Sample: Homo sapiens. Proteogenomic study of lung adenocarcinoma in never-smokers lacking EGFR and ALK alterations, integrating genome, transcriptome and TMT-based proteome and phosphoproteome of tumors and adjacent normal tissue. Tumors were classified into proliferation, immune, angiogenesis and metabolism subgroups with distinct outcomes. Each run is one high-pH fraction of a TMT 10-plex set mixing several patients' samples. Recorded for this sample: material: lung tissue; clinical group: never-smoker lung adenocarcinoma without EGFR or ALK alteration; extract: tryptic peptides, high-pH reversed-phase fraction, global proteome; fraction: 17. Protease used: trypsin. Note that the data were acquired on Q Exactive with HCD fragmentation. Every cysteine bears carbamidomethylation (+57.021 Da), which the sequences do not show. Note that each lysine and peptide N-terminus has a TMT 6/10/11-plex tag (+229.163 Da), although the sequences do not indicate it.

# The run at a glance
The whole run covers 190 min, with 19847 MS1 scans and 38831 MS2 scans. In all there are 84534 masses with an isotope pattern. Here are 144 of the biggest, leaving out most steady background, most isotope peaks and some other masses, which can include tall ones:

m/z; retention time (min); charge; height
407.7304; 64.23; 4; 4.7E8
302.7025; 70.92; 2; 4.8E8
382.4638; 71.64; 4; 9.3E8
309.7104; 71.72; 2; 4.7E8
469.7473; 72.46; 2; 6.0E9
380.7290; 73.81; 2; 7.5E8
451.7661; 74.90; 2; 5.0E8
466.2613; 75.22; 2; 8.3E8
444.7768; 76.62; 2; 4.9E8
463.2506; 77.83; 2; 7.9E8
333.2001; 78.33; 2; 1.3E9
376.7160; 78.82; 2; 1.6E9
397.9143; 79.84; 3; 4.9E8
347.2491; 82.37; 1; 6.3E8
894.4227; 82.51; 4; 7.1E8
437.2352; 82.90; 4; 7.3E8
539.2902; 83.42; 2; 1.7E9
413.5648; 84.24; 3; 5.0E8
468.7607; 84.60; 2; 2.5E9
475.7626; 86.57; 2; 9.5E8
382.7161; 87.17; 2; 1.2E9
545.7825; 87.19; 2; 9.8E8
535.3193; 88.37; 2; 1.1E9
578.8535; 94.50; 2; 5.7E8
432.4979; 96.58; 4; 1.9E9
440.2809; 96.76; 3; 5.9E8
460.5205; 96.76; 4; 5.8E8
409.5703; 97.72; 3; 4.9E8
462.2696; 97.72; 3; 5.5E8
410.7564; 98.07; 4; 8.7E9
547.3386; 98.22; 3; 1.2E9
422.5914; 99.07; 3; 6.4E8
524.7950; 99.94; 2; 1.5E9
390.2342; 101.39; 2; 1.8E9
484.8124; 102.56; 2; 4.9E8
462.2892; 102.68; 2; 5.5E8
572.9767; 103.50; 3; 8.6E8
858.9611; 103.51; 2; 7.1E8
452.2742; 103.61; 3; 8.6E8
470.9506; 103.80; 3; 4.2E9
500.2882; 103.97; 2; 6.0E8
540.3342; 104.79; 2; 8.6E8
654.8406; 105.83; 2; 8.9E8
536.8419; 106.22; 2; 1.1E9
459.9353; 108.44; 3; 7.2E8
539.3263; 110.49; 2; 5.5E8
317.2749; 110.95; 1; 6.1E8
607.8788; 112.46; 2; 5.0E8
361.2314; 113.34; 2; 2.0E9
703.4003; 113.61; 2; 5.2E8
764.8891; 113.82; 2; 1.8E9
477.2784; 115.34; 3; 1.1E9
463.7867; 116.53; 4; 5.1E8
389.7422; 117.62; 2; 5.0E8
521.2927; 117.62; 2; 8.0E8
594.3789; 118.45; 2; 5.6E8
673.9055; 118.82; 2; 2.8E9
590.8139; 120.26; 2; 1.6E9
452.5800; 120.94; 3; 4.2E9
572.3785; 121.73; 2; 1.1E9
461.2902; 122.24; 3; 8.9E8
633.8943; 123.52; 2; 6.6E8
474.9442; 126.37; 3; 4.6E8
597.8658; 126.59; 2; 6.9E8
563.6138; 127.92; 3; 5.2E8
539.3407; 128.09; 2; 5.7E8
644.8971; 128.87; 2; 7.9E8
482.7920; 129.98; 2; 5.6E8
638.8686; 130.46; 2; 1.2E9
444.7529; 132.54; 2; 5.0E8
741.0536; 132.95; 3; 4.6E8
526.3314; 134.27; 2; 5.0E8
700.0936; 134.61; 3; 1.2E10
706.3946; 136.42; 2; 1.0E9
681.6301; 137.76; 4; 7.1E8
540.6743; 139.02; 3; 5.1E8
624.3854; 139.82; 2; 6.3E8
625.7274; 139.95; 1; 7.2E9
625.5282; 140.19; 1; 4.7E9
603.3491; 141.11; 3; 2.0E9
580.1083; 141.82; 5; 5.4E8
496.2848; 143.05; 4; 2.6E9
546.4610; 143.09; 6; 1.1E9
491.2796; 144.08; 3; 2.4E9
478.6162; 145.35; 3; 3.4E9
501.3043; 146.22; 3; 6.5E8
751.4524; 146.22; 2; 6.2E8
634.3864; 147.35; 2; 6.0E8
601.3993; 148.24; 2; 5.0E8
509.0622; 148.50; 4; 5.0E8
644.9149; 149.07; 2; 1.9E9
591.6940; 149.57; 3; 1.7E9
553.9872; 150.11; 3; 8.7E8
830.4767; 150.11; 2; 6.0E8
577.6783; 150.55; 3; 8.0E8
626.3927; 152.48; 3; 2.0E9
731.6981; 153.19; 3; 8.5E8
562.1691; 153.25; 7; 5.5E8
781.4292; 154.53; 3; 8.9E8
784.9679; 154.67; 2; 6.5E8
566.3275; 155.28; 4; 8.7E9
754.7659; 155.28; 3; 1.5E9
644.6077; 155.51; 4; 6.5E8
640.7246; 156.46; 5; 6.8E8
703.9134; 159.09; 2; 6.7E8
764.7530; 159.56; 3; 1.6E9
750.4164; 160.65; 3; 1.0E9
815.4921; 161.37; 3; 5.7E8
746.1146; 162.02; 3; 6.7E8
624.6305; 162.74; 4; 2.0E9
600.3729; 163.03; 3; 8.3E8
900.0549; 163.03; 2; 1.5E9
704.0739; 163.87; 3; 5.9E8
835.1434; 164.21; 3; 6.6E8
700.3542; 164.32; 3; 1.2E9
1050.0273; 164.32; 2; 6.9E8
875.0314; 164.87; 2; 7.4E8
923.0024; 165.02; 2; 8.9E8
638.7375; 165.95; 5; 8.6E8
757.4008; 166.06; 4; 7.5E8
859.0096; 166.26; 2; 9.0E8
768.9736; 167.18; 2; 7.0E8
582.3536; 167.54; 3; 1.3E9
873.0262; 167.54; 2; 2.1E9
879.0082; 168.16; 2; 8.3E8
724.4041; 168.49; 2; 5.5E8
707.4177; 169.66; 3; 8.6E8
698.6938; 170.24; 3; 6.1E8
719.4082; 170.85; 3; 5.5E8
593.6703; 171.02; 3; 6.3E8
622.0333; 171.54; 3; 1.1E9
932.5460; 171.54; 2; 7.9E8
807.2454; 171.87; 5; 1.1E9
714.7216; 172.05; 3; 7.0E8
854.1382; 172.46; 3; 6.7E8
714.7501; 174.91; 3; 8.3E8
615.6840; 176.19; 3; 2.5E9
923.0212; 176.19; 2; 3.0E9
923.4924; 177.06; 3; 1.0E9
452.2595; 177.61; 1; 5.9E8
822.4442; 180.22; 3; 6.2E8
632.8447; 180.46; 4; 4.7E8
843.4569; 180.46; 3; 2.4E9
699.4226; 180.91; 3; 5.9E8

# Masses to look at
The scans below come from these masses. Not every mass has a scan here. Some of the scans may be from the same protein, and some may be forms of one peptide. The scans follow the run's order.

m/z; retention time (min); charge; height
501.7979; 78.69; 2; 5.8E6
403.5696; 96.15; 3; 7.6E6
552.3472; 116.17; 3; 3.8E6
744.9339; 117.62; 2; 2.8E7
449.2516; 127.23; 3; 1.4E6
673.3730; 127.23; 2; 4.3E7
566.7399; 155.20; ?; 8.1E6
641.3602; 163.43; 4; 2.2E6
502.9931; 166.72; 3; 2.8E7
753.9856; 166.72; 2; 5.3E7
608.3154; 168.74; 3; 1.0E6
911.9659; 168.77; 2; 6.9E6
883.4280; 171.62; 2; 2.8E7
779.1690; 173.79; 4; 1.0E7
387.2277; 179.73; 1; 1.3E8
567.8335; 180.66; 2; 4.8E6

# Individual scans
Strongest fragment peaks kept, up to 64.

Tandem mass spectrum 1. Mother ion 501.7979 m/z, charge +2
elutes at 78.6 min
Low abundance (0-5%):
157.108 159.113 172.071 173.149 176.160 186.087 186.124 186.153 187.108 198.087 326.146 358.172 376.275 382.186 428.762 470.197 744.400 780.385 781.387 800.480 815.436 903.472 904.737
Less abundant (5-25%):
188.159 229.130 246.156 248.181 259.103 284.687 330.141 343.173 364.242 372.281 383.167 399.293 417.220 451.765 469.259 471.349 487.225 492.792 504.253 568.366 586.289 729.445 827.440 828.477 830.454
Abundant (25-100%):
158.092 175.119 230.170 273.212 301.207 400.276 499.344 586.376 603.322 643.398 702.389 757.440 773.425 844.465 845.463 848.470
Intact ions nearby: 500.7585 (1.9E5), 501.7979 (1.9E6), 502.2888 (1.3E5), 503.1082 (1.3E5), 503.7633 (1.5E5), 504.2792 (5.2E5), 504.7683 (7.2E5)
Call: AVVSGNAR
Reliability: 99%
Matched peaks: tag ion = 230.170; y1 = 175.119; b2 = 400.276; b1 = 301.207; b3 = 499.344; b6 = 757.440; b5 = 643.398; y7 = 702.389; y1-NH3 = 158.092; b4 = 586.376; y6 = 603.322; a1 = 273.212; y5 = 504.253; a6 = 729.445; y2 = 246.156; a2 = 372.281; y2-NH3 = 229.130; p-H2O++ = 492.792; y5-NH3 = 487.225; y3-NH3 = 343.173; internal-SGN = 259.103; internal-SGNA = 330.141; a3 = 471.349; y4 = 417.220; b7 = 828.477; b4-H2O = 568.366; y6-NH3 = 586.289; internal-VSGN = 358.172; internal-GN = 172.071; internal-NA = 186.087; internal-VS = 187.108; internal-VS-CO = 159.113; a7 = 800.480; y1-H2O = 157.108

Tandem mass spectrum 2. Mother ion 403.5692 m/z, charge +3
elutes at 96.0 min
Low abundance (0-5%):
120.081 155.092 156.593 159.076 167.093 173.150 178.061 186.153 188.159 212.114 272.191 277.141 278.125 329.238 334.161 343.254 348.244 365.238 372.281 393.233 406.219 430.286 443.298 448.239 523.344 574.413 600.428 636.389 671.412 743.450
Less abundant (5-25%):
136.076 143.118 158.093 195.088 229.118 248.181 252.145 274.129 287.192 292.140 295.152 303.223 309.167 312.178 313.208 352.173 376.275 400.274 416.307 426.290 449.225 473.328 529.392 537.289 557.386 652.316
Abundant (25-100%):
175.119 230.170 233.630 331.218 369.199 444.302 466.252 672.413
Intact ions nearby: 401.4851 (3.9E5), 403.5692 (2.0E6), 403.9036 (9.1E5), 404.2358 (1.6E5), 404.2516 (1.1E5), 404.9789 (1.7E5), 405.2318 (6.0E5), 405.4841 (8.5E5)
Call: TIIDAPGHR
Reliability: 99%
Matched peaks: b2 = 444.302; b4 = 672.413; y4 = 466.252; b1 = 331.218; y3 = 369.199; tag ion = 230.170; y1 = 175.119; y4++ = 233.630; a2 = 416.307; b3 = 557.386; y5 = 537.289; y6 = 652.316; y4-NH3 = 449.225; a1 = 303.223; y2 = 312.178; internal-GH = 195.088; internal-PGH = 292.140; b2-H2O = 426.290; y2-NH3 = 295.152; y3-NH3 = 352.173; internal-ID = 229.118; y1-NH3 = 158.093; a3 = 529.392; b5 = 743.450; internal-GH-CO = 167.093; y4-H2O = 448.239; y2++ = 156.593

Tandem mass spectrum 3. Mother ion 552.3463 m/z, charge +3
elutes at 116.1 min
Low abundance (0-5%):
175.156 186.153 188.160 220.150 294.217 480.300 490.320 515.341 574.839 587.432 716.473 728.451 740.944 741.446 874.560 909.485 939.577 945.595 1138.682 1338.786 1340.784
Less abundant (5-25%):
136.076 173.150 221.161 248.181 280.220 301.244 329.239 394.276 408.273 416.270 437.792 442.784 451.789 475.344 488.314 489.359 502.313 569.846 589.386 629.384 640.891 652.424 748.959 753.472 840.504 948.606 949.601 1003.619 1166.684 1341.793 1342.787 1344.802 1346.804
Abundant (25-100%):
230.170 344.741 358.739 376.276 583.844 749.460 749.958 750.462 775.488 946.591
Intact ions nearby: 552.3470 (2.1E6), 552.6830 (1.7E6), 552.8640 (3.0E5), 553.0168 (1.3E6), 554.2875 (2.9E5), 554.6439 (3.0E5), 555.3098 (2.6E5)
Call: KEVSTYIK
Reliability: 90%
Matched peaks: tag ion = 230.170; y1 = 376.276; b2++ = 358.739; b6++ = 583.844; y2 = 489.359; b5++ = 502.313; b4++ = 451.789; y5 = 840.504; b3++ = 408.273; y3 = 652.424; imm. Y = 136.076; b6 = 1166.684; y4 = 753.472; b5 = 1003.619; b4-H2O++ = 442.784; y6 = 939.577; a6 = 1138.682; b1++ = 294.217; b2 = 716.473; b1 = 587.432; b6-H2O++ = 574.839

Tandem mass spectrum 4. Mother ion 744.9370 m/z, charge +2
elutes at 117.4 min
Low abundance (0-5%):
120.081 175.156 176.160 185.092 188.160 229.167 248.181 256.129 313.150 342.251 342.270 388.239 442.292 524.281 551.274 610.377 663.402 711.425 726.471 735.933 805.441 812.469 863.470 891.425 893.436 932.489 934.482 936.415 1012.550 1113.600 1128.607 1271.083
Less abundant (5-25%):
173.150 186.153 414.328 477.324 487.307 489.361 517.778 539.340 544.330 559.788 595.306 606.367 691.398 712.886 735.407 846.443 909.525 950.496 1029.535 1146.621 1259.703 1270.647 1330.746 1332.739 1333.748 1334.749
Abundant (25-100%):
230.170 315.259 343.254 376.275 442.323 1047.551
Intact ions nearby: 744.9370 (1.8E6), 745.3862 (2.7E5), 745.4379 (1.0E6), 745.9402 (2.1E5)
Call: LVPSQEETK
Reliability: 99%
Matched peaks: b1 = 343.254; tag ion = 230.170; y7 = 1047.551; b2 = 442.323; a1 = 315.259; y1 = 376.275; a2 = 414.328; y2 = 477.324; y3 = 606.367; y8 = 1146.621; y4 = 735.407; y6 = 950.496; y7-H2O = 1029.535; y5-NH3 = 846.443; y5 = 863.470; b7 = 1012.550; y7++ = 524.281; internal-PS = 185.092; internal-PSQ = 313.150; b8 = 1113.600; y8-H2O = 1128.607; p-H2O++ = 735.933; y6-H2O = 932.489

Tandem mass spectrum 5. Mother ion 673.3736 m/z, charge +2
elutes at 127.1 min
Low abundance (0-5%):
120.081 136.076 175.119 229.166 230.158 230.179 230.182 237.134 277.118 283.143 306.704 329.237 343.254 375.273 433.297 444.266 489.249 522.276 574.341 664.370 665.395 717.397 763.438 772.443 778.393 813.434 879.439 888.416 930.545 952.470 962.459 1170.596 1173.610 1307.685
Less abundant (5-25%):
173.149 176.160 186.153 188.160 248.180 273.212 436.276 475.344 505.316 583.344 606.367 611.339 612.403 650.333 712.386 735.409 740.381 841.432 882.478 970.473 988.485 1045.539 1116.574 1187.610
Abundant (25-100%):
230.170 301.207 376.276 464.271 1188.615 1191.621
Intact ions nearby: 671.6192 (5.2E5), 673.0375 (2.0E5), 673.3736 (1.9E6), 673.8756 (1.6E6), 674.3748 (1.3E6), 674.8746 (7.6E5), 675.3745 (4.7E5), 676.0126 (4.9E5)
Call: AYFETEK
Reliability: 99%
Matched peaks: tag ion = 230.170; y1 = 376.276; b1 = 301.207; b2 = 464.271; y3 = 606.367; b4 = 740.381; a1 = 273.212; y5 = 882.478; y6 = 1045.539; y4 = 735.409; a2 = 436.276; b3 = 611.339; y2 = 505.316; b6 = 970.473; b5 = 841.432; a4 = 712.386; a3 = 583.344; imm. Y = 136.076; imm. F = 120.081; a5 = 813.434; p-H2O++ = 664.370; internal-FE = 277.118; y4-H2O = 717.397; b6-H2O = 952.470

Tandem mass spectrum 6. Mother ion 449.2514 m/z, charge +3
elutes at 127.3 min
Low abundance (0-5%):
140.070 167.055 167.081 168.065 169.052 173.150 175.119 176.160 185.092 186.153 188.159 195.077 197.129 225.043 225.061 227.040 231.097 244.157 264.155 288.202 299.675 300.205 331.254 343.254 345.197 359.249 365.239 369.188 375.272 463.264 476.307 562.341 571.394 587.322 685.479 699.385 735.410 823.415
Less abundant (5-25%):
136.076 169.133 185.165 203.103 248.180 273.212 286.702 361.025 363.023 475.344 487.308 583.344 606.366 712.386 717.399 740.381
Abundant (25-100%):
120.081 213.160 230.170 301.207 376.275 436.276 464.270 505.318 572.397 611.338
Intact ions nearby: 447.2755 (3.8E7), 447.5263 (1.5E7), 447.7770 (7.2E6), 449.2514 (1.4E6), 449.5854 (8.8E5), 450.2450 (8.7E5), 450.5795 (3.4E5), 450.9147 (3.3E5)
The same neutral mass as scan 5, in a different charge state and at about the same time. Recurring here: that scan's b1, b2, b3, b4, y1, y2, y3 and y4.
Call: AYFETEK
Reliability: 99%
Matched peaks: y1 = 376.275; b2 = 464.270; b1 = 301.207; imm. F = 120.081; tag ion = 230.170; y2 = 505.318; b3 = 611.338; a2 = 436.276; y3 = 606.366; a3 = 583.344; a1 = 273.212; b4 = 740.381; y2-H2O = 487.308; imm. Y = 136.076; a4 = 712.386; y4-H2O = 717.399; internal-ET-CO = 203.103; y2-H2O++ = 244.157; b5-H2O = 823.415; y1-NH3 = 359.249; y4 = 735.410; internal-ET = 231.097

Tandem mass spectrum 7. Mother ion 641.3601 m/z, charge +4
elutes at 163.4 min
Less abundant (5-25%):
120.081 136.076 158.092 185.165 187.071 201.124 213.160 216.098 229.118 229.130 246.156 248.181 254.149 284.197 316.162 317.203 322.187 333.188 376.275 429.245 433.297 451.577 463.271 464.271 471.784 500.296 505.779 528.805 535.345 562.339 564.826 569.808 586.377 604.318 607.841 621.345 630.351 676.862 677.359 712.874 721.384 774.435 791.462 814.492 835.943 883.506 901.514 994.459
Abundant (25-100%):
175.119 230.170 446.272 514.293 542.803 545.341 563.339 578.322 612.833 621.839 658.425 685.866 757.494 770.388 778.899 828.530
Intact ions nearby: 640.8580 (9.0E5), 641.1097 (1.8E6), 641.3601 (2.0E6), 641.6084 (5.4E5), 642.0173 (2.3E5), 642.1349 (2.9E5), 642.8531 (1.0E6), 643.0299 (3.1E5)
Call: SFVPNM(ox)IGGASQADLAVLVISAR as its M+1 isotope
Reliability: 90%
Matched peaks: y6 = 658.425; y5 = 545.341; y4 = 446.272; b3 = 563.339; y7 = 757.494; y1 = 175.119; y8 = 828.530; tag ion = 230.170; b2 = 464.271; y3 = 333.188; b5 = 774.435; y1-NH3 = 158.092; y3-NH3 = 316.162; imm. F = 120.081; internal-LAV = 284.197; y2 = 246.156; y4-NH3 = 429.245; y2-NH3 = 229.130; a3 = 535.345; internal-GAS = 216.098; b1 = 317.203

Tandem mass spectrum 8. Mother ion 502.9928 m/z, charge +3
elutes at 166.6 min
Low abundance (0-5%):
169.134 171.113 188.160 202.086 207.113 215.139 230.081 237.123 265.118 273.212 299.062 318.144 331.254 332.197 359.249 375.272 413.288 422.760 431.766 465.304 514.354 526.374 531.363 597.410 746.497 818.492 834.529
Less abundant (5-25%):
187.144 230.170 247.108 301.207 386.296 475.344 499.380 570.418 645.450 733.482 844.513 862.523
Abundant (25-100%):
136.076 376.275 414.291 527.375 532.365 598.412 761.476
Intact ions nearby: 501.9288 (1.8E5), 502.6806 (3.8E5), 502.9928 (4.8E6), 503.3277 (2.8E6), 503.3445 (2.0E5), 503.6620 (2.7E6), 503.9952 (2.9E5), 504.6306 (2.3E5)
Call: ALLAYTLGVK
Reliability: 99%
Matched peaks: b4 = 598.412; y3 = 532.365; b3 = 527.375; y1 = 376.275; imm. Y = 136.076; b2 = 414.291; b5 = 761.476; y2 = 475.344; b6-H2O = 844.513; tag ion = 230.170; b1 = 301.207; y4 = 645.450; internal-TL-CO = 187.144; b6 = 862.523; a5 = 733.482; a2 = 386.296; a3 = 499.380; internal-YT-H2O = 247.108; a4 = 570.418; a1 = 273.212; y5 = 746.497; a6 = 834.529; internal-YT = 265.118; internal-TL = 215.139; internal-LG = 171.113; y3-H2O = 514.354; y1-NH3 = 359.249; internal-YT-CO = 237.123

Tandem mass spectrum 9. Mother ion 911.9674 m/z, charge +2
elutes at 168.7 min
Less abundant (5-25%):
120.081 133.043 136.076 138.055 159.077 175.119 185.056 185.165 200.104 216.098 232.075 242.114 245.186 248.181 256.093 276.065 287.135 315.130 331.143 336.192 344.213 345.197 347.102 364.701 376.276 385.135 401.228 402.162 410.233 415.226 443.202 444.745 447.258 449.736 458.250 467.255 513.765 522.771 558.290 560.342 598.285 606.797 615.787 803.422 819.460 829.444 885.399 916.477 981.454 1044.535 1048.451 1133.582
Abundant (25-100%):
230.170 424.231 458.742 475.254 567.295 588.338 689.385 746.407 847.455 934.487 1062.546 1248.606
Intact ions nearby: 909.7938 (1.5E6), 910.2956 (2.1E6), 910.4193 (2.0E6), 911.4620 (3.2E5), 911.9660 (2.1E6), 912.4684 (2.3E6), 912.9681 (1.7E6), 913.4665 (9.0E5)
Call: NMITGTSQADCAVLI
Reliability: 99%
Matched peaks: b3 = 588.338; b6 = 847.455; b4 = 689.385; b2 = 475.254; b5 = 746.407; tag ion = 230.170; b7 = 934.487; b8 = 1062.546; b10 = 1248.606; b7-H2O = 916.477; internal-SQ = 216.098; b1 = 344.213; b6-H2O = 829.444; internal-ADC = 347.102; a6 = 819.460; imm. C(cam) = 133.043; a2 = 447.258; b9 = 1133.582; a3 = 560.342; b8-H2O = 1044.535; internal-CA = 232.075; y2 = 245.186; internal-SQAD = 402.162; internal-CAV = 331.143; internal-QAD = 315.130; internal-DC = 276.065; internal-QA = 200.104; internal-TG = 159.077; internal-SQA = 287.135

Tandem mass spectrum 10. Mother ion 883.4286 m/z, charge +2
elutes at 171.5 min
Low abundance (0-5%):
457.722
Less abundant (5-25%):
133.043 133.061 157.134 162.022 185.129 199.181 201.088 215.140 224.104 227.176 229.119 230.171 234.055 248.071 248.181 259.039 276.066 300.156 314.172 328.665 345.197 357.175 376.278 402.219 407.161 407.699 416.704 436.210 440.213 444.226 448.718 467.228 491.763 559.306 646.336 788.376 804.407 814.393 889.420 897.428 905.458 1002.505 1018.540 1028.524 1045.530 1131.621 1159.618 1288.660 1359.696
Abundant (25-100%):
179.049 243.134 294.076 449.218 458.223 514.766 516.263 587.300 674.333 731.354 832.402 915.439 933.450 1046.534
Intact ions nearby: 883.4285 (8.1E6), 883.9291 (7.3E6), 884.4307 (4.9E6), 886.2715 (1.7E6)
Call: DGNASGTTLLEALDC
Reliability: 99%
Matched peaks: b8-H2O = 915.439; b8 = 933.450; y2 = 294.076; b9 = 1046.534; y1 = 179.049; b4 = 587.300; b7 = 832.402; b5 = 674.333; b6 = 731.354; b3 = 516.263; internal-LE = 243.134; b11 = 1288.660; b7-H2O = 814.393; b10 = 1159.618; b9-H2O = 1028.524; a9 = 1018.540; y2-H2O = 276.066; internal-LEA = 314.172; tag ion = 230.171; a8 = 905.458; a4 = 559.306; internal-TL = 215.140; b1 = 345.197; a7 = 804.407; internal-EA = 201.088; imm. C(cam) = 133.043; b12 = 1359.696; internal-AL-CO = 157.134; a5 = 646.336; internal-LD = 229.119; internal-AL = 185.129; y3 = 407.161; b2 = 402.219; internal-LL = 227.176; internal-ALD = 300.156; a10 = 1131.621; internal-LL-CO = 199.181

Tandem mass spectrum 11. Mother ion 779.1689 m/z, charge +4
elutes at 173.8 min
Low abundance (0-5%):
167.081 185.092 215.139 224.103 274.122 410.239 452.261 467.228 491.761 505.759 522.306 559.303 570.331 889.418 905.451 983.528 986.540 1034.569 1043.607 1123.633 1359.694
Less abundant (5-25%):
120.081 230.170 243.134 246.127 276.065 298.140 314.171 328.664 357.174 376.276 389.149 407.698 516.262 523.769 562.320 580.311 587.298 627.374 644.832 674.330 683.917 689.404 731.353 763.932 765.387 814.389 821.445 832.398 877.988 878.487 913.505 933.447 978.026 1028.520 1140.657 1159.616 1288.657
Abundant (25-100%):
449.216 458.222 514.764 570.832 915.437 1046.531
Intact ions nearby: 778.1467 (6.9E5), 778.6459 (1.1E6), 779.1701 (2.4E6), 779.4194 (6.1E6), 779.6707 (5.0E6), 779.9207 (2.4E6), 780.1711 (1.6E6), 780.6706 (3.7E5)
Compared with scan 10, this peptide measures about 1347.80 Da heavier. Recurring here: that scan's b5, b6, b7, b8, b9, b10, b11 and b12.
Call: DGNASGTTLLEALDCILPPTRPTDK
Reliability: 99%
Matched peaks: y8++ = 570.832; b9 = 1046.531; b8-H2O = 915.437; y1 = 376.276; b8 = 933.447; y11++ = 763.932; y9++ = 627.374; y12++ = 821.445; y8 = 1140.657; tag ion = 230.170; b4 = 587.298; b5 = 674.330; y8-NH3++ = 562.320; b6 = 731.353; y4 = 689.404; b7 = 832.398; y13++ isotope = 878.487; internal-LE = 243.134; b3 = 516.262; internal-LDC = 389.149; y14++ = 913.505; b10 = 1159.616; y13++ = 877.988; b7-H2O = 814.389; internal-DC = 276.065; b11 = 1288.657; y10++ = 683.917; internal-CI-CO = 246.127; b9-H2O = 1028.520; y15++ = 978.026; internal-LEA = 314.171; y7++ = 522.306; internal-TL = 215.139; internal-PPTR = 452.261; y8-NH3 = 1123.633; a4 = 559.303; y7 = 1043.607; internal-CI = 274.122; a8 = 905.451; b12 = 1359.694; y16++ = 1034.569

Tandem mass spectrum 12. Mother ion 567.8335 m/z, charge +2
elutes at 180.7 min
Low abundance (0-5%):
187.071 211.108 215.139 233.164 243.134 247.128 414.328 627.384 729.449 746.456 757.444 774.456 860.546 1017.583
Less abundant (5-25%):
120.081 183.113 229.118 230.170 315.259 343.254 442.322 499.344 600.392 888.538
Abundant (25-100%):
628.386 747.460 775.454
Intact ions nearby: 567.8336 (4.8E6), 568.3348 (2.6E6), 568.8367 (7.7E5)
Call: LVGEFLEV
Reliability: 99%
Matched peaks: b4 = 628.386; b5 = 775.454; a5 = 747.460; y2-H2O = 229.118; imm. F = 120.081; a4 = 600.392; b1 = 343.254; b2 = 442.322; b3 = 499.344; tag ion = 230.170; a1 = 315.259; b6 = 888.538; internal-LE = 243.134; a6 = 860.546; internal-LE-CO = 215.139; a2 = 414.328; b5-H2O = 757.444; b7 = 1017.583; internal-GE = 187.071; y2 = 247.128

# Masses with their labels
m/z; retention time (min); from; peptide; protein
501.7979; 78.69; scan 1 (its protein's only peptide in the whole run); AVVSGNAR; NOL11 (rests on one peptide)
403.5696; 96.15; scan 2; TIIDAPGHR; EEF1A1 (or a close relative)
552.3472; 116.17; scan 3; KEVSTYIK; EEF1A1 (or a close relative)
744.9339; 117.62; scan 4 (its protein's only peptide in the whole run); LVPSQEETK; NASP (rests on one peptide)
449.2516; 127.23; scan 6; AYFETEK; GSPT1
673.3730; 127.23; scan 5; AYFETEK; GSPT1
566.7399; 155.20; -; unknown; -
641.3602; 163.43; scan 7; SFVPNM(ox)IGGASQADLAVLVISAR as its M+1 isotope; GSPT1 (or a close relative)
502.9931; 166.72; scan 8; ALLAYTLGVK; EEF1A1 (or a close relative)
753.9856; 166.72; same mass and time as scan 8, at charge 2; ALLAYTLGVK; EEF1A1 (or a close relative)
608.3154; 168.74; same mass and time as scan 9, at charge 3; NMITGTSQADCAVLI; EEF1A1 (or a close relative)
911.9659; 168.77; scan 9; NMITGTSQADCAVLI; EEF1A1 (or a close relative)
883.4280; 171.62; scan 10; DGNASGTTLLEALDC; EEF1A1 (or a close relative)
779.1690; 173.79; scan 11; DGNASGTTLLEALDCILPPTRPTDK; EEF1A1 (or a close relative)
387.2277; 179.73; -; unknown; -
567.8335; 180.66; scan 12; LVGEFLEV; KARS1

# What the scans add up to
- Scans 2, 3, 8, 9, 10 and 11: 6 peptides of Elongation factor 1-alpha 1 (EEF1A1, P68104). These scans cover residues 88-96, 101-115, 137-146, 172-179 and 220-244 of its 462 residues. Each could also come from a close relative.
- Scans 5, 6 and 7: 2 peptides of Eukaryotic peptide chain release factor GTP-binding subunit ERF3A (GSPT1, P15170). These scans cover residues 145-151 and 164-186 of its 499 residues. 1 of the peptides could also come from a close relative.